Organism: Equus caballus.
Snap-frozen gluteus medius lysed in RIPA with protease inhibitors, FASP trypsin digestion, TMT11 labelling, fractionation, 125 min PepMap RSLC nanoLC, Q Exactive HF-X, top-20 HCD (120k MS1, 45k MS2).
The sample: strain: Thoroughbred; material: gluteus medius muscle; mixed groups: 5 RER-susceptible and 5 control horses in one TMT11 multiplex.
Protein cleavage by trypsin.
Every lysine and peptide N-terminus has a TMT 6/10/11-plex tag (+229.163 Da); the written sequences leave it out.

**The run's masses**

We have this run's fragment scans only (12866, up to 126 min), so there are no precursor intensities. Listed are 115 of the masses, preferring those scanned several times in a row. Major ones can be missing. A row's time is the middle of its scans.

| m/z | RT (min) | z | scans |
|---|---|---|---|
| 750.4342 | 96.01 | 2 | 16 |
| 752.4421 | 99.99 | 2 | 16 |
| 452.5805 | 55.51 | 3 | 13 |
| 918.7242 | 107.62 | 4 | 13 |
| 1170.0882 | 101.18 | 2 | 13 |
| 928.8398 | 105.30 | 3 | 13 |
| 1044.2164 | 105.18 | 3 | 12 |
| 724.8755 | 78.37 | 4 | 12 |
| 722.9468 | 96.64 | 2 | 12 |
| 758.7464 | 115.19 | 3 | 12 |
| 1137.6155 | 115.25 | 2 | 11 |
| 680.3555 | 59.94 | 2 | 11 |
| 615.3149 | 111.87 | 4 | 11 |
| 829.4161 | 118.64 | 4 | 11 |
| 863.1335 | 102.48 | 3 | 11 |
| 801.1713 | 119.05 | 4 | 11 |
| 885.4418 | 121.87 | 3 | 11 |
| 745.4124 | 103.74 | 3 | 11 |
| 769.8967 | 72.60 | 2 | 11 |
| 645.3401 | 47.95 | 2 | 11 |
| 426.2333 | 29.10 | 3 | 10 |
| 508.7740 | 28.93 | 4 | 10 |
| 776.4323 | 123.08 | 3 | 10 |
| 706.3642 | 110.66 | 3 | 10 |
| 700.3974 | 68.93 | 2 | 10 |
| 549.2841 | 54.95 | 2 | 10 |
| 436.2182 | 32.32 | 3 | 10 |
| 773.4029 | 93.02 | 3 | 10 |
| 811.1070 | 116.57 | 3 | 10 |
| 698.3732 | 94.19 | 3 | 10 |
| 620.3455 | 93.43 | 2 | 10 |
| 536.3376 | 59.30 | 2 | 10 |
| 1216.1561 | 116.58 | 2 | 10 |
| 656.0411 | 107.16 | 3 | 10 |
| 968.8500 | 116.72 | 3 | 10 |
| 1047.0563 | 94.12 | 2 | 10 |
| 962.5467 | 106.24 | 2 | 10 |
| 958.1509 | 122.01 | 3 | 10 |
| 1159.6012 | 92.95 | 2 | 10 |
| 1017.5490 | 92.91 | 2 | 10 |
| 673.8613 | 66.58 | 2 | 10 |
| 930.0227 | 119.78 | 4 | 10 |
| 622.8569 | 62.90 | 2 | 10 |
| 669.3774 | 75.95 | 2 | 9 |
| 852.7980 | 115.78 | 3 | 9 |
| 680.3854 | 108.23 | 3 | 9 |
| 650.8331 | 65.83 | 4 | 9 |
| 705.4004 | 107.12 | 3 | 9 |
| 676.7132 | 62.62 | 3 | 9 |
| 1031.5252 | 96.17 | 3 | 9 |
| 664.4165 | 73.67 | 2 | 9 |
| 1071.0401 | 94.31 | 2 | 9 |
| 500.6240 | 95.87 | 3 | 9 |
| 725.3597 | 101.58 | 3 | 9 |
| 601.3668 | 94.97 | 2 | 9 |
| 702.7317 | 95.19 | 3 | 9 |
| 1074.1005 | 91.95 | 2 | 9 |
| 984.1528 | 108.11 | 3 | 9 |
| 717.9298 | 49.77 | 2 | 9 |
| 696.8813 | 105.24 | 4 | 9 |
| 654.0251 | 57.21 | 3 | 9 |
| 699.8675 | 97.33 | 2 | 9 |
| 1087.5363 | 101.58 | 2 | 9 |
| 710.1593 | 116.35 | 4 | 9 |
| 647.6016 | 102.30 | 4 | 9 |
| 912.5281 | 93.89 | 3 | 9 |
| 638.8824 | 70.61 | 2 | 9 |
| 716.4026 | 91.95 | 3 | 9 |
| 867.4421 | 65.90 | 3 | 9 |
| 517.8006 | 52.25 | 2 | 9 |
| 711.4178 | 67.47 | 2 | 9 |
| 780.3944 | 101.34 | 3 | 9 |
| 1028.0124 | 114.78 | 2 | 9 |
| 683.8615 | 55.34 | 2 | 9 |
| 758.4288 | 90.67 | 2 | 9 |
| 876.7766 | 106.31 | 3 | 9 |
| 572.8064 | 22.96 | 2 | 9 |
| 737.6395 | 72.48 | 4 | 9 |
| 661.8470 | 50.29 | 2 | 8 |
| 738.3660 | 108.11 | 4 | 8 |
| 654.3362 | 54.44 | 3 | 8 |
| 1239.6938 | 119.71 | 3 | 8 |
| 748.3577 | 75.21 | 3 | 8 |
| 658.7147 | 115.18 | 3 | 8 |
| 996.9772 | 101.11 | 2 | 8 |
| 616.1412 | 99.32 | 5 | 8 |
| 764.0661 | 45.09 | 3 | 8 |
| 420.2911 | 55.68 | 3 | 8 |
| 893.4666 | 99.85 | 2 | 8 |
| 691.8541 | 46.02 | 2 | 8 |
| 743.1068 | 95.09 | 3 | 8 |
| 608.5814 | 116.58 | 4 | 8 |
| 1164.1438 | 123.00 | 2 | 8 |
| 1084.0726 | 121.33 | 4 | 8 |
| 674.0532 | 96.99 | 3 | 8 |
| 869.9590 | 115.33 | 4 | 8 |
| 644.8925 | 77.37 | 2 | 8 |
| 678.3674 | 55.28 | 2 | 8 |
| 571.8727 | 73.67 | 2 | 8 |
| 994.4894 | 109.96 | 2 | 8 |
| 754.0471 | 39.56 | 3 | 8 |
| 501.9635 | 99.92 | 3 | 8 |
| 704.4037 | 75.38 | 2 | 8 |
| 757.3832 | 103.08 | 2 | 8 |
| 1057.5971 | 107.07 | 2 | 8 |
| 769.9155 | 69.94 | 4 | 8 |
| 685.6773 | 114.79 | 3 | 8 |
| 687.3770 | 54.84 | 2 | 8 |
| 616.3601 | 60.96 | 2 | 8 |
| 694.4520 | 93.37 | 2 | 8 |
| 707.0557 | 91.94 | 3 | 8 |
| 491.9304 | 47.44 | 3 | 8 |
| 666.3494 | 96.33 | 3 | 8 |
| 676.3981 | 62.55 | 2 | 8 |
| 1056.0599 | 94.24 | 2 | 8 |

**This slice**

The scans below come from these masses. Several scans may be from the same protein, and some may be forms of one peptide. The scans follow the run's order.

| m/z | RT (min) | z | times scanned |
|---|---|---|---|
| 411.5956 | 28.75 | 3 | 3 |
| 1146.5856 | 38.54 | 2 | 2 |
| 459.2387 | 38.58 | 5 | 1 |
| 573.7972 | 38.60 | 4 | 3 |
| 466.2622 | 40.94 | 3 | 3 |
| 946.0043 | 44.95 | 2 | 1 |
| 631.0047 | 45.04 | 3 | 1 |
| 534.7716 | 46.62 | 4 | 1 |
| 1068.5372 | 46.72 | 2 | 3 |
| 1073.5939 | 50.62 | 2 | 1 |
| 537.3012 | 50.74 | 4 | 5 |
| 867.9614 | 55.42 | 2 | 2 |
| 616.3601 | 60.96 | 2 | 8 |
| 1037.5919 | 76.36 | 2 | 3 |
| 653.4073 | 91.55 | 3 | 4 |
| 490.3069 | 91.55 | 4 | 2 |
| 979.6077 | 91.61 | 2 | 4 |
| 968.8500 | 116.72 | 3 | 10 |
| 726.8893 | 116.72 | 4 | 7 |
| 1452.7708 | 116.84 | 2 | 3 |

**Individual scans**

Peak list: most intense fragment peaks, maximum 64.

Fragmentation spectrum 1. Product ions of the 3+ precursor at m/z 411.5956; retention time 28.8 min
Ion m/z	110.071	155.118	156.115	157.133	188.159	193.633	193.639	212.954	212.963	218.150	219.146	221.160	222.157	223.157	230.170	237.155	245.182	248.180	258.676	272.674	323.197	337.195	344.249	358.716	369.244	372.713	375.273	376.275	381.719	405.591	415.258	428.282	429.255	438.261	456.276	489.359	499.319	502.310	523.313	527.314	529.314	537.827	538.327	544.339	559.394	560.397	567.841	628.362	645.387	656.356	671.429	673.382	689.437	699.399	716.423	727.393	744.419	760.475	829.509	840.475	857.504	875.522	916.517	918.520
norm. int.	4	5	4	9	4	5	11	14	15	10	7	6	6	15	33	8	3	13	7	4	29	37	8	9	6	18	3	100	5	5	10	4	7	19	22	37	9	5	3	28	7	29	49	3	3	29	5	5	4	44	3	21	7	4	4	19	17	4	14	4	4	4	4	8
Explained peaks: y1 at 376.275 | b4-NH3 at 656.356 | y2 at 489.359 | b4^2+ at 337.195 | cleaved tag at 230.170 | y3 at 560.397 | b3-NH3 at 527.314 | b2-NH3 at 456.276 | b4 at 673.382 | b5-NH3 at 727.393 | b5^2+ at 372.713 | b5 at 744.419 | a6 at 829.509 | b1^2+ at 193.639 | b2^2+ at 237.155 | b6^2+ at 429.255 | y4 at 689.437 | p-H2O^3+ at 405.591 | b6 at 857.504 | b6-NH3 at 840.475 | a5 at 716.423 | y5 at 760.475 | a4 at 645.387 | b3^2+ at 272.674 | b3 at 544.339 | y2^2+ at 245.182 | y4-H2O at 671.429
Candidate peptides:
#1 RSAEAIK, very strong, 99%
Source protein: Myosin-2 (MYH2, Q8MJV1)

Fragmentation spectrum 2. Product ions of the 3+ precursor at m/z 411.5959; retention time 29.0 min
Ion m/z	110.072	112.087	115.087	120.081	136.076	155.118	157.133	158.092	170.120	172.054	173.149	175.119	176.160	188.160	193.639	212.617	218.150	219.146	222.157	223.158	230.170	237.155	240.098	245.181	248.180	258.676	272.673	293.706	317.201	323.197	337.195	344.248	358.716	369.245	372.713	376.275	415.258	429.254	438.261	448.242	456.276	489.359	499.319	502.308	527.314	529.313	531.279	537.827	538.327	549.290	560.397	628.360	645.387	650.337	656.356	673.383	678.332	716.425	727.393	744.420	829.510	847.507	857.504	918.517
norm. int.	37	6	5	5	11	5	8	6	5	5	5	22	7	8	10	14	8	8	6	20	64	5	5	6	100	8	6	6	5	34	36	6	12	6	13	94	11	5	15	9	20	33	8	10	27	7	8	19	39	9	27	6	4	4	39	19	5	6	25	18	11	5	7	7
Same precursor as scan 1 and at about the same time. Shared peaks include scan 1's b5, b5^2+, b6, b6^2+, y1, y2, y2^2+ and y3.
Explained peaks: y1 at 376.275 | cleaved tag at 230.170 | b4-NH3 at 656.356 | b4^2+ at 337.195 | y2 at 489.359 | b3-NH3 at 527.314 | y3 at 560.397 | b5-NH3 at 727.393 | b2-NH3 at 456.276 | b4 at 673.383 | b5 at 744.420 | b5^2+ at 372.713 | a6 at 829.510 | b1^2+ at 193.639 | b6 at 857.504 | y2^2+ at 245.181 | Imm-R-NH3 at 112.087 | b3^2+ at 272.673 | a5 at 716.425 | b2^2+ at 237.155 | b6^2+ at 429.254 | y6 at 847.507 | a4 at 645.387
Candidate peptides:
#1 RSAEAIK, very strong, 99%
Source protein: Myosin-2 (MYH2, Q8MJV1)

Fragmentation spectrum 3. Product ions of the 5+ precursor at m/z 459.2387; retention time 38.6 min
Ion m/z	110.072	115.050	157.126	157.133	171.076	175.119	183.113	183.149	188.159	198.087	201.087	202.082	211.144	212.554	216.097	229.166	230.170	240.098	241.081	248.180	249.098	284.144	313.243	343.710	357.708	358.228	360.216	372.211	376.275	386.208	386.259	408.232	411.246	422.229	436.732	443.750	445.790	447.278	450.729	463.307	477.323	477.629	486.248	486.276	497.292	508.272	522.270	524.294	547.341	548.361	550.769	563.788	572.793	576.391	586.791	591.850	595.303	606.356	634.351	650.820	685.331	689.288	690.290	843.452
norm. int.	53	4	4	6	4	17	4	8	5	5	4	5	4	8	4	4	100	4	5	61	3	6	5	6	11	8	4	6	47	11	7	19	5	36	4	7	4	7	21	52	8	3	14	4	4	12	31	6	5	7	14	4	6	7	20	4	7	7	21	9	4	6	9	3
Explained peaks: cleaved tag at 230.170 | y2 at 463.307 | y1 at 376.275 | b5^2+ at 422.229 | b7^2+ at 522.270 | b8^2+ at 586.791 | b4^2+ at 357.708 | b9^2+ at 650.820 | y3 at 576.391 | b10-H2O^2+ at 685.331 | b5 at 843.452
Candidate peptides:
#1 RQAEEAEEQSNTNLSK, very strong, 99%
Source protein: Myosin-2 (MYH2, Q8MJV1)

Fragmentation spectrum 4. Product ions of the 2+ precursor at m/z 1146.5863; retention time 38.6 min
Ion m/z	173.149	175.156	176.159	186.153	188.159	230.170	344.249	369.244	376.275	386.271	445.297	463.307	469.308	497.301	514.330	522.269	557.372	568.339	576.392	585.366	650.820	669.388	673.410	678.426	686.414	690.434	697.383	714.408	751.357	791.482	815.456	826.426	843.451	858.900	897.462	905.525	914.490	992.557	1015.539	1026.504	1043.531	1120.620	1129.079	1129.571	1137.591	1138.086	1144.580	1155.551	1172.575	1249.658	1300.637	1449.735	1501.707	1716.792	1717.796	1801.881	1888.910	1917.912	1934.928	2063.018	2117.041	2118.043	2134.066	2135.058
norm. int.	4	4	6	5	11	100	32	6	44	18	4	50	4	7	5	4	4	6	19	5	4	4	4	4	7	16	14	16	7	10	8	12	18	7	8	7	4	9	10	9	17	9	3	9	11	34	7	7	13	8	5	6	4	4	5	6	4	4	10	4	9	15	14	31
Same neutral mass as scan 3, in a different charge state and at about the same time. Recurring here: scan 3's b5, b9^2+, y1, y2 and y3.
Explained peaks: cleaved tag at 230.170 | y2 at 463.307 | y1 at 376.275 | p-NH3^2+ at 1138.086 | y3 at 576.392 | b1 at 386.271 | b5 at 843.451 | b7 at 1043.531 | b4 at 714.408 | y4 at 690.434 | b4-NH3 at 697.383 | b8 at 1172.575 | b5-NH3 at 826.426 | p-H2O^2+ at 1137.591 | y5 at 791.482 | a7 at 1015.539 | y8 at 1120.620 | y7 at 992.557 | b7-NH3 at 1026.504 | y9 at 1249.658 | a5 at 815.456 | b6-NH3 at 897.462 | b8-NH3 at 1155.551 | b2-NH3 at 497.301 | b13^2+ at 858.900 | b11^2+ at 751.357 | y6 at 905.525 | a4 at 686.414 | a8 at 1144.580 | b3-NH3 at 568.339 | y11 at 1449.735 | b9 at 1300.637 | b13 13C at 1717.796 | b3 at 585.366 | b2 at 514.330 | b11 at 1501.707 | a3 at 557.372 | b13 at 1716.792 | y15-H2O at 1888.910 | y2-H2O at 445.297 | y4-NH3 at 673.410 | b6 at 914.490 | b9^2+ at 650.820
Candidate peptides:
#1 RQAEEAEEQSNTNLSK, very strong, 99%
Source protein: Myosin-2 (MYH2, Q8MJV1)

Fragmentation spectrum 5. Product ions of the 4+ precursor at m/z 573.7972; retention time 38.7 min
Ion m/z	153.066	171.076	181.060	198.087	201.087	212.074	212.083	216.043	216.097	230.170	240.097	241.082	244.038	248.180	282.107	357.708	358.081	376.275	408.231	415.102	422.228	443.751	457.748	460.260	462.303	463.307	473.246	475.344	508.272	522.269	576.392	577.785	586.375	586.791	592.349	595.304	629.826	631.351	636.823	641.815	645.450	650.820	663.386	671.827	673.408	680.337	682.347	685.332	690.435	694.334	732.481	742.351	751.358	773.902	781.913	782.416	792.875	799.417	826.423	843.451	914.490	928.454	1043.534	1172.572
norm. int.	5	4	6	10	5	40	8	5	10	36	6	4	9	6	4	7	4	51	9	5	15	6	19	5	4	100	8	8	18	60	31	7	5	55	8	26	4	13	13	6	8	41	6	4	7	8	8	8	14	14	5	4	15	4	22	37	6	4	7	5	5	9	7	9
The same neutral mass as scan 4, at another charge and at about the same time. Shared peaks include scan 4's b7, b8, b9^2+, b11^2+, y1, y2, y3 and y4.
Explained peaks: y2 at 463.307 | b7^2+ at 522.269 | b8^2+ at 586.791 | y1 at 376.275 | b9^2+ at 650.820 | cleaved tag at 230.170 | y3 at 576.392 | b6^2+ at 457.748 | b5^2+ at 422.228 | b11^2+ at 751.358 | b10^2+ at 694.334 | y4 at 690.435 | internal-QS at 216.097 | internal-QS-H2O at 198.087 | b8 at 1172.572 | b10-H2O^2+ at 685.332 | b4^2+ at 357.708 | y4-NH3 at 673.408 | b8-H2O^2+ at 577.785 | b5-NH3 at 826.423 | b7 at 1043.534 | b12-H2O^2+ at 792.875 | b9-H2O^2+ at 641.815 | internal-AE at 201.087 | b5 at 843.451 | b6 at 914.490 | b11-H2O^2+ at 742.351
Candidate peptides:
#1 RQAEEAEEQSNTNLSK, very strong, 99%
Source protein: Myosin-2 (MYH2, Q8MJV1)

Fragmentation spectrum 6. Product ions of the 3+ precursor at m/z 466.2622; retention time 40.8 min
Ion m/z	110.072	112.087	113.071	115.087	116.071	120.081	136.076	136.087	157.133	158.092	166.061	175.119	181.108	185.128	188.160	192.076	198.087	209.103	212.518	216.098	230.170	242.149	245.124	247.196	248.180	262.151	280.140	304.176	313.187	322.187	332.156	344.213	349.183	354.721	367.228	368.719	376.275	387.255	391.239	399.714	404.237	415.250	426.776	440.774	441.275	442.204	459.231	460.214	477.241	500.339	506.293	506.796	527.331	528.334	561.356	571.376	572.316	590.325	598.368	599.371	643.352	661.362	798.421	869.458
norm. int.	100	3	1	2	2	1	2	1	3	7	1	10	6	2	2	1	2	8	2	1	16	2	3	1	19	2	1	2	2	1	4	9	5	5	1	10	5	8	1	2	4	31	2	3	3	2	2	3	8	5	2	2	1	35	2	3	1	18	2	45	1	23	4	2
Explained peaks: Imm-H at 110.072 | b4 at 599.371 | b3 at 528.334 | b2 at 415.250 | y6 at 661.362 | y5 at 590.325 | cleaved tag at 230.170 | y1 at 175.119 | b5^2+ at 368.719 | b1 at 344.213 | a2 at 387.255 | y4 at 477.241 | internal-AH at 209.103 | y1-NH3 at 158.092 | internal-AH-CO at 181.108 | a3 at 500.339 | y3 at 349.183 | y7 at 798.421 | b6^2+ at 404.237 | y3-NH3 at 332.156 | y4-NH3 at 460.214 | a4 at 571.376 | internal-AL-CO at 157.133 | y2-NH3 at 245.124 | Imm-R-NH3 at 112.087 | internal-LQ at 242.149 | y4-H2O at 459.231 | y8 at 869.458 | internal-AL at 185.128 | y2 at 262.151 | internal-QS-H2O at 198.087 | y7^2+ at 399.714 | internal-ALQ at 313.187 | internal-QS at 216.098 | y6-H2O at 643.352 | internal-LAH at 322.187 | y5-H2O at 572.316 | internal-AHA at 280.140
Candidate peptides:
#1 NALAHALQSSR, very strong, 99%
Source protein: Myosin-2 (MYH2, Q8MJV1)

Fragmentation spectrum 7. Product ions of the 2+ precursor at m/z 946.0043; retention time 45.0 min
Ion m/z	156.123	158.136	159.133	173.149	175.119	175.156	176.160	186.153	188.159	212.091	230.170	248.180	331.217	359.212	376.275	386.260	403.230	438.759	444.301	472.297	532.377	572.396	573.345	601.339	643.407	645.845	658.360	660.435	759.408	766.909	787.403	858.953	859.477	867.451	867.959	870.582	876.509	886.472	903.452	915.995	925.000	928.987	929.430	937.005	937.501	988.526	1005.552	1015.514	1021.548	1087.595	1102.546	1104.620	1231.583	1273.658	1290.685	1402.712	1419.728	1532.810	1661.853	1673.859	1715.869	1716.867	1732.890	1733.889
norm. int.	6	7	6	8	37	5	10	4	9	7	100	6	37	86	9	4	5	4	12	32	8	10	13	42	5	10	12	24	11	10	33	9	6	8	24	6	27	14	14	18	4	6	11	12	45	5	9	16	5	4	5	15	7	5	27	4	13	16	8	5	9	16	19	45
Explained peaks: cleaved tag at 230.170 | b1 at 359.212 | p-NH3^2+ at 937.501 | b3 at 601.339 | a1 at 331.217 | y1 at 175.119 | b5 at 787.403 | b2 at 472.297 | y9 at 1290.685 | y5 at 876.509 | y3 at 660.435 | y11 at 1532.810 | b7 at 1015.514 | y7 at 1104.620 | b6 at 886.472 | y10 at 1419.728 | a3 at 573.345 | p-H2O^2+ at 937.005 | b4 at 658.360 | a2 at 444.301 | a5 at 759.408 | y9^2+ at 645.845 | y11^2+ at 766.909 | y6 at 1005.552 | b11^2+ at 858.953 | y2 at 532.377 | b9 at 1231.583 | y5-NH3 at 859.477 | y3-NH3 at 643.407 | y9-NH3 at 1273.658 | y6-NH3 at 988.526 | b8 at 1102.546 | y10-NH3 at 1402.712 | y7-NH3 at 1087.595
Candidate peptides:
#1 ELEGEVESEQKR, very strong, 99%
Source protein: Myosin-2 (MYH2, Q8MJV1)

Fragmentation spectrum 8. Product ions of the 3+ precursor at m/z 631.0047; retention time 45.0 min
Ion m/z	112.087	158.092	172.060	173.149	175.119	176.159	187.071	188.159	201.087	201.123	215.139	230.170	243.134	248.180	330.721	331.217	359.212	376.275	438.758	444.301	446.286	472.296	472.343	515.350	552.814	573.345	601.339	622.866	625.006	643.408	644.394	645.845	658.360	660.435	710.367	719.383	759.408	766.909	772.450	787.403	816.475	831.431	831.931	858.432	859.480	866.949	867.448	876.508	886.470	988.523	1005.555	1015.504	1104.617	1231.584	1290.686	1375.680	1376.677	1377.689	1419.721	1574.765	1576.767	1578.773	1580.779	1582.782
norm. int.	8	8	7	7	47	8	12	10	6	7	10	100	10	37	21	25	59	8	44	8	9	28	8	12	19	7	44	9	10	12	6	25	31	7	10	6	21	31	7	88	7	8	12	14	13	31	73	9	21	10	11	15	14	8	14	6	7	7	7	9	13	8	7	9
The same neutral mass as scan 7, at another charge and at about the same time. The peaks in common include that scan's y3, y5, y6, y7, y9, y9^2+, y10 and y11^2+.
Explained peaks: cleaved tag at 230.170 | b5 at 787.403 | b1 at 359.212 | y1 at 175.119 | y5^2+ at 438.758 | b3 at 601.339 | y11^2+ at 766.909 | b4 at 658.360 | b2 at 472.296 | a1 at 331.217 | y9^2+ at 645.845 | y3^2+ at 330.721 | b6 at 886.470 | a5 at 759.408 | y7^2+ at 552.814 | b7 at 1015.504 | y9 at 1290.686 | y7 at 1104.617 | y5-NH3 at 859.480 | y3-NH3 at 643.408 | internal-EG at 187.071 | y2-NH3 at 515.350 | y6 at 1005.555 | y10^2+ at 710.367 | y6-NH3 at 988.523 | p-H2O^3+ at 625.006 | internal-LE-CO at 215.139 | internal-LE at 243.134 | y5 at 876.508 | y1-NH3 at 158.092 | b9 at 1231.584 | a2 at 444.301 | Imm-R-NH3 at 112.087 | y10 at 1419.721 | a3 at 573.345 | y4-NH3 at 772.450 | y3 at 660.435
Candidate peptides:
#1 ELEGEVESEQKR, very strong, 99%
Source protein: Myosin-2 (MYH2, Q8MJV1)

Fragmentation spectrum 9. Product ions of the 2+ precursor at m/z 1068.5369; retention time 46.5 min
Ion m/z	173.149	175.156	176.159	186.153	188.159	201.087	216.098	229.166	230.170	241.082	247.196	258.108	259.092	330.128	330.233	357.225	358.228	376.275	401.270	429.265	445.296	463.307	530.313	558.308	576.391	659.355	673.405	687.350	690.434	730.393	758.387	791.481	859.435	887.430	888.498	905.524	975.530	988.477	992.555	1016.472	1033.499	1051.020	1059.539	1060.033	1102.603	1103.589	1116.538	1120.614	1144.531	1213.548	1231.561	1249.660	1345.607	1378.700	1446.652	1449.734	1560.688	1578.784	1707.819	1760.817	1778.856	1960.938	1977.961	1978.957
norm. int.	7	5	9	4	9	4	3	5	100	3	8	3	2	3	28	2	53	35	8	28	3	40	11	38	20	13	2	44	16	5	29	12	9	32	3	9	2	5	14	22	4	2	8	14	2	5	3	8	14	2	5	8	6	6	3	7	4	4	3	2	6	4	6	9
Compared with scan 3, the neutral mass is about 156.10 Da lighter. The peaks in common include scan 3's y1, y2 and y3. Moved by the same mass: scan 3's b5 to 687.350 (b4 here).
Explained peaks: cleaved tag at 230.170 | b1 at 358.228 | b4 at 687.350 | y2 at 463.307 | b3 at 558.308 | y1 at 376.275 | b6 at 887.430 | b5 at 758.387 | b2 at 429.265 | a1 at 330.233 | b7 at 1016.472 | y3 at 576.391 | y4 at 690.434 | b8 at 1144.531 | y7 at 992.555 | p-NH3^2+ at 1060.033 | a4 at 659.355 | y5 at 791.481 | a3 at 530.313 | y6 at 905.524 | a6 at 859.435 | a2 at 401.270 | y8 at 1120.614 | p-H2O^2+ at 1059.539 | y9 at 1249.660 | y11 at 1449.734 | y10 at 1378.700 | b10 at 1345.607 | y14 at 1778.856 | b9 at 1231.561 | a5 at 730.393 | a7 at 988.477 | y8-NH3 at 1103.589 | b12 at 1560.688 | internal-AE at 201.087 | y12 at 1578.784 | internal-QS at 216.098 | a8 at 1116.538 | y6-NH3 at 888.498 | internal-AEE at 330.128 | b11 at 1446.652 | y13 at 1707.819 | y2-H2O at 445.296 | internal-EE-H2O at 241.082 | internal-EQ at 258.108 | internal-EE at 259.092 | y4-NH3 at 673.405 | b9-H2O at 1213.548 | y7-NH3 at 975.530 | y8-H2O at 1102.603 | b14 at 1760.817
Candidate peptides:
#1 QAEEAEEQSNTNLSK, very strong, 99%
Source protein: Myosin-2 (MYH2, Q8MJV1)

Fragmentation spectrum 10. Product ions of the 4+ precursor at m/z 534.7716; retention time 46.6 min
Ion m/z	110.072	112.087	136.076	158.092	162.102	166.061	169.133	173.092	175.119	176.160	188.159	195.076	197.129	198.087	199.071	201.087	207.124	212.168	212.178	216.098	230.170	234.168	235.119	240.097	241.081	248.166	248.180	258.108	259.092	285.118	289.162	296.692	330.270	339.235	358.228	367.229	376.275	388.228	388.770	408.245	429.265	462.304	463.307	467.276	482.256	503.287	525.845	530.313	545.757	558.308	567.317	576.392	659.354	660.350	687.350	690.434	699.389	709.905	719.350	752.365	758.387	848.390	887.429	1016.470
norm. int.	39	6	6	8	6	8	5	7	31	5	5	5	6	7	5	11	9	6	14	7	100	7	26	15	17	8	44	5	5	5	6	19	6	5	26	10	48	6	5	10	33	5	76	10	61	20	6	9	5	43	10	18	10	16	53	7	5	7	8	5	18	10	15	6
The same neutral mass as scan 9, in a different charge state and at about the same time. Recurring here: that scan's b4, b5, b6, b7, y1, y2, y3 and y4.
Explained peaks: cleaved tag at 230.170 | y2 at 463.307 | b4 at 687.350 | y1 at 376.275 | b3 at 558.308 | b2 at 429.265 | b1 at 358.228 | b5 at 758.387 | y3 at 576.392 | b6 at 887.429 | a4 at 659.354 | a3 at 530.313 | y4 at 690.434 | b7 at 1016.470
Candidate peptides:
#1 QAEEAEEQSNTNLSK, very strong, 99%
Source protein: Myosin-2 (MYH2, Q8MJV1)

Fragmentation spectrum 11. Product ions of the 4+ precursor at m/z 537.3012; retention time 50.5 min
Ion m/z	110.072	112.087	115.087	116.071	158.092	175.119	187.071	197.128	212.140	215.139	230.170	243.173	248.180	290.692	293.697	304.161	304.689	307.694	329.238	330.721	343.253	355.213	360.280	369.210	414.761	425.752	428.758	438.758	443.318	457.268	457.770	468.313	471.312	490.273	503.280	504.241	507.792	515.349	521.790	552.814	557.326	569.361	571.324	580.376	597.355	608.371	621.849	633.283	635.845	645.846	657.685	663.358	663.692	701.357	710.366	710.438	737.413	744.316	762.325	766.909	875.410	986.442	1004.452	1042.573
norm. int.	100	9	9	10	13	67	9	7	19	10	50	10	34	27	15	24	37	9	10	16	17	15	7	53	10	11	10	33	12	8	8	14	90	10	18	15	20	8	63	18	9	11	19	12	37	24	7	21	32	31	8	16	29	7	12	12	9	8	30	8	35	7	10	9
Against scan 7, this peptide measures about 255.18 Da heavier. Recurring here: scan 7's y1, y9^2+ and y11^2+. Shifted by that mass: scan 7's b5 to 1042.573 (b7 here).
Explained peaks: y1 at 175.119 | b7^2+ at 521.790 | cleaved tag at 230.170 | b3-NH3 at 597.355 | y5^2+ at 438.758 | b9^2+ at 635.845 | y9^2+ at 645.846 | b8^2+ at 571.324 | y7^2+ at 552.814 | y6^2+ at 503.280 | y3^2+ at 330.721 | b2-NH3 at 468.313 | y1-NH3 at 158.092 | b4-NH3 at 710.438 | y10^2+ at 710.366 | b5^2+ at 428.758 | b2^2+ at 243.173 | b1 at 329.238 | b3^2+ at 307.694 | b7 at 1042.573 | Imm-R-NH3 at 112.087 | y2-NH3 at 515.349 | y11^2+ at 766.909 | b6^2+ 13C at 457.770 | b6^2+ at 457.268 | y10-H2O^2+ at 701.357
Candidate peptides:
#1 VRELEGEVESEQKR, very strong, 99%
Source protein: Myosin-2 (MYH2, Q8MJV1)
Likely also present: LQHELEEAEER, charge 3, m/z 537.94; its peaks: y2 at 304.161 | b2 at 471.312 | y4 at 504.241 | b3 at 608.371 | y5 at 633.283 | b4 at 737.413 | y6 at 762.325 | y7 at 875.410 | y8 at 1004.452

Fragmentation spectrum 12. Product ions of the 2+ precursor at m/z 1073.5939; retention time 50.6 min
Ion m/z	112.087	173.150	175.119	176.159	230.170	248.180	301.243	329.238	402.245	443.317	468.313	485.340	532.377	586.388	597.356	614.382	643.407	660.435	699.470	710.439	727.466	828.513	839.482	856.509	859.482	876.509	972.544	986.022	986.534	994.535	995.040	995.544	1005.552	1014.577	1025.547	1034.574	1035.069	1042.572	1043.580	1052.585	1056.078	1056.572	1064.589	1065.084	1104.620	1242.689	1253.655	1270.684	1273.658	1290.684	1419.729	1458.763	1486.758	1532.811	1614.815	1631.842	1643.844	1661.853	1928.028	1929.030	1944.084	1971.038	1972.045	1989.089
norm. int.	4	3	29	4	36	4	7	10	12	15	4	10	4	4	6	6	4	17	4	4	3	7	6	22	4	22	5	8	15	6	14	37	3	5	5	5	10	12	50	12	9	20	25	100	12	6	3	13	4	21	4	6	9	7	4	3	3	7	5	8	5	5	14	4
Same neutral mass as scan 11, at another charge and at about the same time. Shared peaks include that scan's b1, b7 and y1.
Explained peaks: p-NH3^2+ at 1065.084 | cleaved tag at 230.170 | y1 at 175.119 | p-H2O^2+ at 1064.589 | b5 at 856.509 | y5 at 876.509 | y9 at 1290.684 | y3 at 660.435 | b13^2+ at 986.534 | b9 at 1270.684 | y7 at 1104.620 | b7 at 1042.572 | b1 at 329.238 | b2 at 485.340 | b11 at 1486.758 | y12 at 1661.853 | a1 at 301.243 | y11 at 1532.811 | a5 at 828.513 | b5-NH3 at 839.482 | b3-NH3 at 597.356 | b3 at 614.382 | a11 at 1458.763 | a9 at 1242.689 | b7-NH3 at 1025.547 | a7 at 1014.577 | y3-NH3 at 643.407 | b12 at 1614.815 | a3 at 586.388 | b2-NH3 at 468.313 | y5-NH3 at 859.482 | y9-NH3 at 1273.658 | b4-NH3 at 710.439 | Imm-R-NH3 at 112.087 | y2 at 532.377 | y10 at 1419.729 | a4 at 699.470 | y12-H2O at 1643.844 | y6 at 1005.552 | b9-NH3 at 1253.655 | b4 at 727.466
Candidate peptides:
#1 VRELEGEVESEQKR, very strong, 99%
Source protein: Myosin-2 (MYH2, Q8MJV1)

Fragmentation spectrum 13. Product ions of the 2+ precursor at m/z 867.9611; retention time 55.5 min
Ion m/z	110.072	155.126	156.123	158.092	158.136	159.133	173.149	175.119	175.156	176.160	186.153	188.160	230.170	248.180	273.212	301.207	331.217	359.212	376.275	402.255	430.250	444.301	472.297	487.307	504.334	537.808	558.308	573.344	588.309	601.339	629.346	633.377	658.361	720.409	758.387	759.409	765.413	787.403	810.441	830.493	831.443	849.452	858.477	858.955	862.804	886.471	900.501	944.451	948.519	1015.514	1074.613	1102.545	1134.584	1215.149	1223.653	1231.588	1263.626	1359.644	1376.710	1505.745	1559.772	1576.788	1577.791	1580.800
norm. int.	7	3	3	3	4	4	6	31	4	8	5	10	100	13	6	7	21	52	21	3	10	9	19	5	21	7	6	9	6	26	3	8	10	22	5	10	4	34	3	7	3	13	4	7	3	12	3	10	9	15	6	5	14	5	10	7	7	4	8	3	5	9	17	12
Compared with scan 8, this peptide measures about 156.08 Da lighter. Recurring here: scan 8's b1, b2, b3, b4, b5, b6, b7 and b9. Moved by the same mass: that scan's y5 to 720.409 (y4 here), y6 to 849.452 (y5 here), y7 to 948.519 (y6 here), y9 to 1134.584 (y8 here), y10 to 1263.626 (y9 here).
Explained peaks: cleaved tag at 230.170 | b1 at 359.212 | b5 at 787.403 | b3 at 601.339 | y4 at 720.409 | y2 at 504.334 | y1 at 376.275 | a1 at 331.217 | b2 at 472.297 | b7 at 1015.514 | y8 at 1134.584 | y5 at 849.452 | b6 at 886.471 | b4 at 658.361 | a5 at 759.409 | a2 at 444.301 | a3 at 573.344 | y6 at 948.519 | y10 at 1376.710 | y3 at 633.377 | b9 at 1231.588 | y9 at 1263.626 | p-H2O^2+ at 858.955 | b8 at 1102.545 | y2-NH3 at 487.307 | a6 at 858.477 | b10 at 1359.644 | y5-H2O at 831.443
Candidate peptides:
#1 ELEGEVESEQK, very strong, 99%
Source protein: Myosin-2 (MYH2, Q8MJV1)

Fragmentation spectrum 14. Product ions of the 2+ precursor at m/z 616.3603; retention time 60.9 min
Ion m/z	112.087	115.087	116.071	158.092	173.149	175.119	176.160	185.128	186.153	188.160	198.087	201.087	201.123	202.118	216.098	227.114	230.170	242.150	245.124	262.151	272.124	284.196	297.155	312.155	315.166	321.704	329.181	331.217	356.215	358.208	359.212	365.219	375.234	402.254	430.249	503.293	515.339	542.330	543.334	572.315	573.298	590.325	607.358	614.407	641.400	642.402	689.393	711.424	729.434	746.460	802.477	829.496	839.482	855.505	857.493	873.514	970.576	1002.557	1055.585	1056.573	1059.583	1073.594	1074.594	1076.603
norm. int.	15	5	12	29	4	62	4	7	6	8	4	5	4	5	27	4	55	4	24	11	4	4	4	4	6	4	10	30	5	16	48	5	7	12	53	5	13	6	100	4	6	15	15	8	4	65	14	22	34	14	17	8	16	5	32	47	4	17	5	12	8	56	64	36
Explained peaks: b3 at 543.334 | b4 at 642.402 | y1 at 175.119 | cleaved tag at 230.170 | b2 at 430.249 | b1 at 359.212 | y8 at 873.514 | b5 at 729.434 | b6 at 857.493 | a1 at 331.217 | y1-NH3 at 158.092 | internal-SQ at 216.098 | y2-NH3 at 245.124 | b5-H2O at 711.424 | y7 at 802.477 | b6-H2O at 839.482 | y3-NH3 at 358.208 | y5 at 590.325 | Imm-R-NH3 at 112.087 | p-H2O^2+ at 607.358 | y6 at 689.393 | a3 at 515.339 | a2 at 402.254 | y2 at 262.151 | internal-SQL at 329.181 | a4 at 614.407 | a6 at 829.496 | internal-AL at 185.128 | y3 at 375.234 | internal-VSQ at 315.166 | y5-NH3 at 573.298 | y8-H2O at 855.505 | y4 at 503.293 | internal-LS at 201.123 | internal-VSQ-H2O at 297.155 | internal-SQ-H2O at 198.087 | y5-H2O at 572.315 | b7 at 970.576 | internal-ALV at 284.196 | internal-QL at 242.150
Candidate peptides:
#1 EALVSQLSR, very strong, 99%
Source protein: Myosin-2 (MYH2, Q8MJV1)

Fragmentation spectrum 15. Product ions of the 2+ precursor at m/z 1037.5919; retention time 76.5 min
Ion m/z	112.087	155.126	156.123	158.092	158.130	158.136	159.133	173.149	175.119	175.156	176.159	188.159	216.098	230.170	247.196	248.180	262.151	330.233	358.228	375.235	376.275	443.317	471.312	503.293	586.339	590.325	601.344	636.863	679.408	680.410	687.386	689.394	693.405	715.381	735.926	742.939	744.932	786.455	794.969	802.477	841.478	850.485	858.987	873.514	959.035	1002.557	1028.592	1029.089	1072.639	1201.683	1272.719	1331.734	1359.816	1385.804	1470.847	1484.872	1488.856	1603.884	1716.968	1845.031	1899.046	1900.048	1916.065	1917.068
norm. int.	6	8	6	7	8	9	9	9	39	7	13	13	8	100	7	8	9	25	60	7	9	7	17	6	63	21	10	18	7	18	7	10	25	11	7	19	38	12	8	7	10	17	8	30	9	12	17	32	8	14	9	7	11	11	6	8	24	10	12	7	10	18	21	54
Against scan 14, this peptide measures about 842.46 Da heavier. Recurring here: that scan's y1, y2, y3, y4, y5, y6, y7 and y8. Moved by the same mass: that scan's b1 to 1201.683 (b6 here), b2 to 1272.719 (b7 here), b3 to 1385.804 (b8 here), b4 to 1484.872 (b9 here).
Explained peaks: cleaved tag at 230.170 | b3 at 586.339 | b1 at 358.228 | y1 at 175.119 | y11^2+ at 744.932 | p-NH3^2+ at 1029.089 | y8 at 873.514 | b8^2+ at 693.405 | a1 at 330.233 | y11 at 1488.856 | y5 at 590.325 | b9^2+ at 742.939 | y10^2+ at 680.410 | b7^2+ at 636.863 | p-H2O^2+ at 1028.592 | b11^2+ at 850.485 | b2 at 471.312 | b6 at 1201.683 | b10^2+ at 786.455 | y9 at 1002.557 | y13 at 1716.968 | b4 at 715.381 | y10 at 1359.816 | b8 at 1385.804 | y12 at 1603.884 | y6 at 689.394 | b11-H2O^2+ at 841.478 | b7 at 1272.719 | y2 at 262.151 | b5 at 1072.639 | b9 at 1484.872 | y13^2+ at 858.987 | internal-SQ at 216.098 | y7 at 802.477 | y1-NH3 at 158.092 | y11-H2O^2+ at 735.926 | y3 at 375.235 | a4 at 687.386 | a2 at 443.317 | Imm-R-NH3 at 112.087 | y4 at 503.293 | y11-H2O at 1470.847
Candidate peptides:
#1 QLDEKEALVSQLSR, very strong, 99%
Source protein: Myosin-2 (MYH2, Q8MJV1)

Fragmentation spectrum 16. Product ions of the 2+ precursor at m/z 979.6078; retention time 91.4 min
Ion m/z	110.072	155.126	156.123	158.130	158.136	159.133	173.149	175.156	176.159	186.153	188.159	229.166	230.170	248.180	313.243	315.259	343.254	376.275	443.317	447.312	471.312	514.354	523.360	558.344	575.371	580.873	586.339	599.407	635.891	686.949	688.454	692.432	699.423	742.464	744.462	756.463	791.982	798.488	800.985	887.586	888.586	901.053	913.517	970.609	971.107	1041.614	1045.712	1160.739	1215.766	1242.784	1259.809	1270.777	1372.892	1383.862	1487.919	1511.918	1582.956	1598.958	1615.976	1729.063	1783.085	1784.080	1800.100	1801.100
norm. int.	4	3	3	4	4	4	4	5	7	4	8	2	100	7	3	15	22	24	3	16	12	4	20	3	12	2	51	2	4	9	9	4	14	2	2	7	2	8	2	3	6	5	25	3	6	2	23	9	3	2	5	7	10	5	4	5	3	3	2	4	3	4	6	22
Explained peaks: cleaved tag at 230.170 | b3 at 586.339 | b6 at 913.517 | y1 at 376.275 | y5 at 1045.712 | b1 at 343.254 | y5^2+ at 523.360 | y2 at 447.312 | a1 at 315.259 | b4 at 699.423 | b2 at 471.312 | y3 at 575.371 | y8 at 1372.892 | y8^2+ at 686.949 | y4 at 688.454 | y6 at 1160.739 | b5 at 798.488 | b7 at 1270.777 | b9^2+ at 756.463 | p-NH3^2+ at 971.107 | y7 at 1259.809 | b9 at 1511.918 | b8 at 1383.862 | b7^2+ at 635.891 | b8^2+ at 692.432 | y9 at 1487.919 | p-H2O^2+ at 970.609 | a3 at 558.344 | b10 at 1582.956 | a2 at 443.317 | y10-NH3 at 1598.958 | internal-KLQ at 599.407 | y10 at 1615.976 | y9^2+ at 744.462 | y6^2+ at 580.873 | b10^2+ at 791.982 | y7-NH3 at 1242.784
Candidate peptides:
#1 LQDLVDKLQAK, very strong, 99%
Source protein: Myosin-2 (MYH2, Q8MJV1)

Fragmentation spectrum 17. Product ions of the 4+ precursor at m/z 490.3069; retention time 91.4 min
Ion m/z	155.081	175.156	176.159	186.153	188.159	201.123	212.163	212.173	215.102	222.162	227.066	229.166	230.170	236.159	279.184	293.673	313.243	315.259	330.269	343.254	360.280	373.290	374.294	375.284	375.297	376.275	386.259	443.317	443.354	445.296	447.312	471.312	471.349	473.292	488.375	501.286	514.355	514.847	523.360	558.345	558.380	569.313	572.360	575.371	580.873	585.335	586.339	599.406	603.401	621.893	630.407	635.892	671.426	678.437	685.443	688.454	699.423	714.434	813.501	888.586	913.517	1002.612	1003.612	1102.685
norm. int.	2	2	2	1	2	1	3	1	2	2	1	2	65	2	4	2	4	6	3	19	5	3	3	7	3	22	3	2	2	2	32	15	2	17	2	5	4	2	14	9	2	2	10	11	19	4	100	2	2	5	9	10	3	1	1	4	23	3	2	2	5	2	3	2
The same neutral mass as scan 16, in a different charge state and at about the same time. Shared peaks include that scan's b6, b7^2+, y1, y2, y3, y4, y5^2+ and y6^2+.
Explained peaks: b3 at 586.339 | cleaved tag at 230.170 | y2 at 447.312 | b4 at 699.423 | y1 at 376.275 | y6^2+ at 580.873 | b1 at 343.254 | internal-DK at 473.292 | b2 at 471.312 | y5^2+ at 523.360 | y3 at 575.371 | y6-NH3^2+ at 572.360 | b7^2+ at 635.892 | y7^2+ at 630.407 | a3 at 558.345 | a1 at 315.259 | b6 at 913.517 | y7-NH3^2+ at 621.893 | y4 at 688.454 | y4-NH3 at 671.426 | internal-DKLQ at 714.434 | y5-NH3^2+ at 514.847 | internal-DK-CO at 445.296 | internal-KLQ at 599.406 | internal-KL-CO at 443.354 | b3-NH3 at 569.313 | internal-KL at 471.349 | internal-VD at 215.102 | a2 at 443.317 | internal-LVDK at 685.443 | y8-NH3^2+ at 678.437
Candidate peptides:
#1 LQDLVDKLQAK, very strong, 99%
Source protein: Myosin-2 (MYH2, Q8MJV1)

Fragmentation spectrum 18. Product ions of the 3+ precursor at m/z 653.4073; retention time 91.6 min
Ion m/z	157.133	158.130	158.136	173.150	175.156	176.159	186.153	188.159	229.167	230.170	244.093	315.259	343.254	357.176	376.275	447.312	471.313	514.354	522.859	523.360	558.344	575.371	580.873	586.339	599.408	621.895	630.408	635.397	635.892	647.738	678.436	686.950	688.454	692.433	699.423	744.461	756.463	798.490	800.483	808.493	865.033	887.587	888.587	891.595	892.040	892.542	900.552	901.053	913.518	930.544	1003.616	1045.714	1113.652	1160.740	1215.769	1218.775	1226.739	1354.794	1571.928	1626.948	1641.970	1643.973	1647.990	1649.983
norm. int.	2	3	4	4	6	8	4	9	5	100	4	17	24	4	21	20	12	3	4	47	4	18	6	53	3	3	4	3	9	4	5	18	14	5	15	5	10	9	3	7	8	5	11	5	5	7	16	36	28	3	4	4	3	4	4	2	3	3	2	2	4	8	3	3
The same neutral mass as scan 16, at another charge and at about the same time. The peaks in common include that scan's y3, y4, y5, y5^2+, y6, y6^2+, y8^2+ and y9^2+.
Explained peaks: cleaved tag at 230.170 | b3 at 586.339 | y5^2+ at 523.360 | b6 at 913.518 | b1 at 343.254 | y1 at 376.275 | y2 at 447.312 | y3 at 575.371 | y8^2+ at 686.950 | a1 at 315.259 | b4 at 699.423 | y4 at 688.454 | b2 at 471.313 | b9^2+ at 756.463 | b7^2+ at 635.892 | b5 at 798.490 | y10^2+ at 808.493 | y6^2+ at 580.873 | y9^2+ at 744.461 | y8-NH3^2+ at 678.436 | b8^2+ at 692.433 | p-NH3^3+ at 647.738 | a3 at 558.344 | y6 at 1160.740 | internal-QDL at 357.176 | y5 at 1045.714 | y7^2+ at 630.408 | internal-QD at 244.093 | y7-NH3^2+ at 621.895 | internal-KLQ at 599.408
Candidate peptides:
#1 LQDLVDKLQAK, very strong, 99%
Source protein: Myosin-2 (MYH2, Q8MJV1)

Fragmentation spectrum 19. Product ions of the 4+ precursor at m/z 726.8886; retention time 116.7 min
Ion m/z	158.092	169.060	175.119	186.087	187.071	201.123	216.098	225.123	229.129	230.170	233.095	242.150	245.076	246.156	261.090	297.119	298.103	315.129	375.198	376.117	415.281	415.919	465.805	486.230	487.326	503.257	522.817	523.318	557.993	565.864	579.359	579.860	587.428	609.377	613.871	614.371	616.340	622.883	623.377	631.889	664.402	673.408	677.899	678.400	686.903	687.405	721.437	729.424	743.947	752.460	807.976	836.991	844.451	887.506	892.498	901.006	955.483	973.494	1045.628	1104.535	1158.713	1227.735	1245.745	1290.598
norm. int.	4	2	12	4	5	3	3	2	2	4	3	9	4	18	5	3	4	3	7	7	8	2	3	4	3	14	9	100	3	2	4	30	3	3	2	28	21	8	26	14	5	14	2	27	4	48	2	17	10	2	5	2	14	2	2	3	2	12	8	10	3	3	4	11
Explained peaks: b5^2+ at 523.318 | b8^2+ at 687.405 | b6^2+ at 579.860 | b7-H2O^2+ at 614.371 | b8-H2O^2+ at 678.400 | b7^2+ at 623.377 | y5 at 616.340 | y2 at 246.156 | y6 at 729.424 | y7 at 844.451 | y4 at 503.257 | y1 at 175.119 | y8 at 973.494 | y11 at 1290.598 | b9^2+ at 743.947 | y9 at 1104.535 | internal-QL at 242.150 | b5 at 1045.628 | b3^2+ at 415.281 | internal-MED at 376.117 | y3 at 375.198 | internal-GE at 187.071 | internal-EM at 261.090 | b10^2+ at 807.976 | y1-NH3 at 158.092 | internal-QG at 186.087 | b7 at 1245.745 | y4-NH3 at 486.230 | internal-ED at 245.076 | cleaved tag at 230.170 | internal-SQ at 216.098 | internal-EM-CO at 233.095 | internal-IS at 201.123 | b4^2+ at 465.805 | b7-H2O at 1227.735 | b6 at 1158.713 | b12^2+ at 901.006 | internal-QGE at 315.129 | internal-QGE-H2O at 297.119 | b1 at 587.428 | y8-H2O at 955.483 | internal-GE-H2O at 169.060 | y2-NH3 at 229.129 | b12-NH3^2+ at 892.498
Candidate peptides:
#1 KLETDISQLQGEMEDILQEAR, very strong, 99%
Source protein: Myosin-2 (MYH2, Q8MJV1)

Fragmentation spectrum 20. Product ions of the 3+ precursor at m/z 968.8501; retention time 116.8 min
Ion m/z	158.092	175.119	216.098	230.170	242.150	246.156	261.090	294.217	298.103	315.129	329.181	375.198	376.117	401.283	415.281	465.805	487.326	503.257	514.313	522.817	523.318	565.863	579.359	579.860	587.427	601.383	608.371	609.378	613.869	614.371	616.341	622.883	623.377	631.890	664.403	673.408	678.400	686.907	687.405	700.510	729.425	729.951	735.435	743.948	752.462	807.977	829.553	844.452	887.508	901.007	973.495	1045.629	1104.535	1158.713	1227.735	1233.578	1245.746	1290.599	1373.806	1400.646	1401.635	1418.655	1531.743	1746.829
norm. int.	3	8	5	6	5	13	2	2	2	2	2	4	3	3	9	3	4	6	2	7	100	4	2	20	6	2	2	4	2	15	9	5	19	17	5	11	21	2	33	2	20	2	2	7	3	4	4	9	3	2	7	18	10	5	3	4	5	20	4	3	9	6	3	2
Same neutral mass as scan 19, in a different charge state and at about the same time. Recurring here: that scan's y3, y4, y5, y6, y7, y8, y9 and y11.
Explained peaks: b5^2+ at 523.318 | b8^2+ at 687.405 | b8-H2O^2+ at 678.400 | y6 at 729.425 | y11 at 1290.599 | b6^2+ at 579.860 | b7^2+ at 623.377 | b5 at 1045.629 | b7-H2O^2+ at 614.371 | y2 at 246.156 | y9 at 1104.535 | y5 at 616.341 | y7 at 844.452 | b3^2+ at 415.281 | y12-NH3 at 1401.635 | y1 at 175.119 | y8 at 973.495 | b9^2+ at 743.948 | y12 at 1418.655 | y4 at 503.257 | b1 at 587.427 | cleaved tag at 230.170 | b7 at 1245.746 | internal-SQ at 216.098 | b6 at 1158.713 | internal-QL at 242.150 | b8 at 1373.806 | y10 at 1233.578 | y3 at 375.198 | b10^2+ at 807.977 | b3 at 829.553 | y13 at 1531.743 | b7-H2O at 1227.735 | y1-NH3 at 158.092 | y12-H2O at 1400.646 | internal-MED at 376.117 | b4^2+ at 465.805 | internal-ISQ at 329.181 | y15 at 1746.829 | internal-QGE at 315.129 | b1^2+ at 294.217 | b2 at 700.510 | b12^2+ at 901.007 | internal-EM at 261.090 | b5-H2O^2+ at 514.313 | b9-NH3^2+ at 735.435
Candidate peptides:
#1 KLETDISQLQGEMEDILQEAR, very strong, 99%
Source protein: Myosin-2 (MYH2, Q8MJV1)

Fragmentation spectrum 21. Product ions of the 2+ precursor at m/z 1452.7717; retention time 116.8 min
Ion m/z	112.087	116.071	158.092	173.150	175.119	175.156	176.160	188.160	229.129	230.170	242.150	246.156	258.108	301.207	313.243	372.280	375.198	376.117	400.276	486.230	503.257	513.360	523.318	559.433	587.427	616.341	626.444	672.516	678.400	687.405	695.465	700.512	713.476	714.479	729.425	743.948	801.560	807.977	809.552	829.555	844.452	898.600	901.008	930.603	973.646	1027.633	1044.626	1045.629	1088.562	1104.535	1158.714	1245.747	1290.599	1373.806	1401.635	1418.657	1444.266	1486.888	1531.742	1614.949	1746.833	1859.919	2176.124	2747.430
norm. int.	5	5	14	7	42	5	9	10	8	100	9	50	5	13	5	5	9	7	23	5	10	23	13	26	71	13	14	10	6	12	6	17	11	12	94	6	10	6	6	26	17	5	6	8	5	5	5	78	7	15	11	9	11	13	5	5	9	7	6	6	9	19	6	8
The same neutral mass as scan 20, in a different charge state and at about the same time. Recurring here: scan 20's y5, y6, y7, y9, y11, y12, y13 and y15.
Explained peaks: cleaved tag at 230.170 | y6 at 729.425 | b5 at 1045.629 | b1 at 587.427 | y2 at 246.156 | y1 at 175.119 | b3 at 829.555 | a1 at 559.433 | y16 at 1859.919 | y7 at 844.452 | b2 at 700.512 | y9 at 1104.535 | y1-NH3 at 158.092 | y5 at 616.341 | b8 at 1373.806 | y11 at 1290.599 | b6 at 1158.714 | a3 at 801.560 | a2 at 672.516 | y4 at 503.257 | b7 at 1245.747 | y15 at 1746.833 | internal-QL at 242.150 | y3 at 375.198 | p-NH3^2+ at 1444.266 | b4 at 930.603 | y2-NH3 at 229.129 | b15^2+ at 1088.562 | internal-MED at 376.117 | b9 at 1486.888 | y13 at 1531.742 | b15 at 2176.124 | b10 at 1614.949 | b10^2+ at 807.977 | b12^2+ at 901.008 | y12-NH3 at 1401.635 | internal-QE at 258.108 | y4-NH3 at 486.230 | y12 at 1418.657 | Imm-R-NH3 at 112.087
Candidate peptides:
#1 KLETDISQLQGEMEDILQEAR, very strong, 99%
Source protein: Myosin-2 (MYH2, Q8MJV1)

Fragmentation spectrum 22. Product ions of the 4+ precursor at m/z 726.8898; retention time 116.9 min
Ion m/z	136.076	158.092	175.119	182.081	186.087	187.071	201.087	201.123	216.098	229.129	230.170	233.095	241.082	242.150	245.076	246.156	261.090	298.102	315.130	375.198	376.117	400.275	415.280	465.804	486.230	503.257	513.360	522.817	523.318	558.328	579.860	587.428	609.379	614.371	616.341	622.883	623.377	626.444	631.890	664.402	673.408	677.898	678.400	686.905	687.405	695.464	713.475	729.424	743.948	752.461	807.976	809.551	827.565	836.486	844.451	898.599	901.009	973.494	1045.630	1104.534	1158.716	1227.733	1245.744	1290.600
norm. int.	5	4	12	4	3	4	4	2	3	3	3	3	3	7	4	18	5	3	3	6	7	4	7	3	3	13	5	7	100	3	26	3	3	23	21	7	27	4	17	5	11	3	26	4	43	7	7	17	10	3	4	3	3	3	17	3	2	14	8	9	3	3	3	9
The same neutral mass as scan 21, at another charge and at about the same time. Recurring here: that scan's y2, y3, y4, y5, y6, y7, y9 and y11.
Explained peaks: b5^2+ at 523.318 | b8^2+ at 687.405 | b7^2+ at 623.377 | b6^2+ at 579.860 | b8-H2O^2+ at 678.400 | b7-H2O^2+ at 614.371 | y5 at 616.341 | y2 at 246.156 | y7 at 844.451 | y6 at 729.424 | y8 at 973.494 | y4 at 503.257 | y1 at 175.119 | b9^2+ at 743.948 | y11 at 1290.600 | y9 at 1104.534 | b5 at 1045.630 | b3^2+ at 415.280 | internal-QL at 242.150 | internal-MED at 376.117 | y3 at 375.198 | internal-EM at 261.090 | y1-NH3 at 158.092 | internal-GE at 187.071 | b10^2+ at 807.976 | internal-ED at 245.076 | internal-EA at 201.087 | internal-QGE at 315.130 | b4^2+ at 465.804 | b7 at 1245.744 | cleaved tag at 230.170 | internal-SQ at 216.098 | y4-NH3 at 486.230 | internal-QG at 186.087 | b1 at 587.428 | b7-H2O at 1227.733 | y2-NH3 at 229.129 | internal-EM-CO at 233.095 | b6 at 1158.716 | b11^2+ at 836.486 | internal-IS at 201.123 | b12^2+ at 901.009
Candidate peptides:
#1 KLETDISQLQGEMEDILQEAR, very strong, 99%
Source protein: Myosin-2 (MYH2, Q8MJV1)

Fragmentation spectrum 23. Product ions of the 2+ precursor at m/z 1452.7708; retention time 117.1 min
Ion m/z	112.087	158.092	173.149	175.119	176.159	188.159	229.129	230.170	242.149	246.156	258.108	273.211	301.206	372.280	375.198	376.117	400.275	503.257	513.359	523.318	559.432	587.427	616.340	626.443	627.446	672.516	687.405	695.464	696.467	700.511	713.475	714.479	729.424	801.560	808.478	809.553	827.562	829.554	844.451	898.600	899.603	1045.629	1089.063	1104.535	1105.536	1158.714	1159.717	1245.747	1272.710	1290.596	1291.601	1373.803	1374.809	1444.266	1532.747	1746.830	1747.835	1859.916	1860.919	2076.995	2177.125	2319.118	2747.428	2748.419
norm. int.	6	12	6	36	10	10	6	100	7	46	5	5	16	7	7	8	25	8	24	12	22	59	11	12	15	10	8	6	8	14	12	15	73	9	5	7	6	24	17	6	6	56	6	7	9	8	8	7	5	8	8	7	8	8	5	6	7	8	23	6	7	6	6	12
Same neutral mass as scan 20, at another charge and at about the same time. The peaks in common include scan 20's y3, y4, y5, y6, y7, y9, y11 and y15.
Explained peaks: cleaved tag at 230.170 | y6 at 729.424 | b1 at 587.427 | b5 at 1045.629 | y2 at 246.156 | y1 at 175.119 | b3 at 829.554 | a1 at 559.432 | y7 at 844.451 | b2 at 700.511 | y1-NH3 at 158.092 | y5 at 616.340 | a2 at 672.516 | a3 at 801.560 | y9 13C at 1105.536 | b8 13C at 1374.809 | b6 13C at 1159.717 | y16 at 1859.916 | p-NH3^2+ at 1444.266 | y4 at 503.257 | internal-MED at 376.117 | y11 13C at 1291.601 | b6 at 1158.714 | y11 at 1290.596 | y3 at 375.198 | y15 13C at 1747.835 | y9 at 1104.535 | b8 at 1373.803 | b7 at 1245.747 | internal-QL at 242.149 | y2-NH3 at 229.129 | Imm-R-NH3 at 112.087 | y15 at 1746.830 | internal-QE at 258.108
Candidate peptides:
#1 KLETDISQLQGEMEDILQEAR, very strong, 99%
Source protein: Myosin-2 (MYH2, Q8MJV1)

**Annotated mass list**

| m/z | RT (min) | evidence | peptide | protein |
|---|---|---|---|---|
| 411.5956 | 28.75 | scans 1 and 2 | RSAEAIK | MYH2 |
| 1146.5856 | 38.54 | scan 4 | RQAEEAEEQSNTNLSK | MYH2 |
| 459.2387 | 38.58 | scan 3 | RQAEEAEEQSNTNLSK | MYH2 |
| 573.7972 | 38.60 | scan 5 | RQAEEAEEQSNTNLSK | MYH2 |
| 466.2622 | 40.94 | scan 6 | NALAHALQSSR | MYH2 |
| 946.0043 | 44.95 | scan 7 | ELEGEVESEQKR | MYH2 |
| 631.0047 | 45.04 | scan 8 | ELEGEVESEQKR | MYH2 |
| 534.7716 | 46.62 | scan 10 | QAEEAEEQSNTNLSK | MYH2 |
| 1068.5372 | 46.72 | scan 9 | QAEEAEEQSNTNLSK | MYH2 |
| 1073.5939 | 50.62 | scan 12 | VRELEGEVESEQKR | MYH2 |
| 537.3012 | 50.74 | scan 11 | VRELEGEVESEQKR | MYH2 |
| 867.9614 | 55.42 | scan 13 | ELEGEVESEQK | MYH2 |
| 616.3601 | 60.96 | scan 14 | EALVSQLSR | MYH2 |
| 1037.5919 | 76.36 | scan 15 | QLDEKEALVSQLSR | MYH2 |
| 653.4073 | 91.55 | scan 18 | LQDLVDKLQAK | MYH2 |
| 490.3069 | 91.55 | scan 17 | LQDLVDKLQAK | MYH2 |
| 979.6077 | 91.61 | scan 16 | LQDLVDKLQAK | MYH2 |
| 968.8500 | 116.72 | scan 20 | KLETDISQLQGEMEDILQEAR | MYH2 |
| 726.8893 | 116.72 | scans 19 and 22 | KLETDISQLQGEMEDILQEAR | MYH2 |
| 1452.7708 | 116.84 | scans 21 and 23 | KLETDISQLQGEMEDILQEAR | MYH2 |

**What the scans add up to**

- Scans 1, 2, 3, 4, 5, 6, 7, 8, 9, 10, 11, 12, 13, 14, 15, 16, 17, 18, 19, 20, 21, 22 and 23: 11 peptides of Myosin-2 (MYH2, Q8MJV1). These scans cover residues 1292-1305, 1329-1339, 1731-1751, 1821-1840, 1866-1876 and 1882-1897 of its 1937 residues.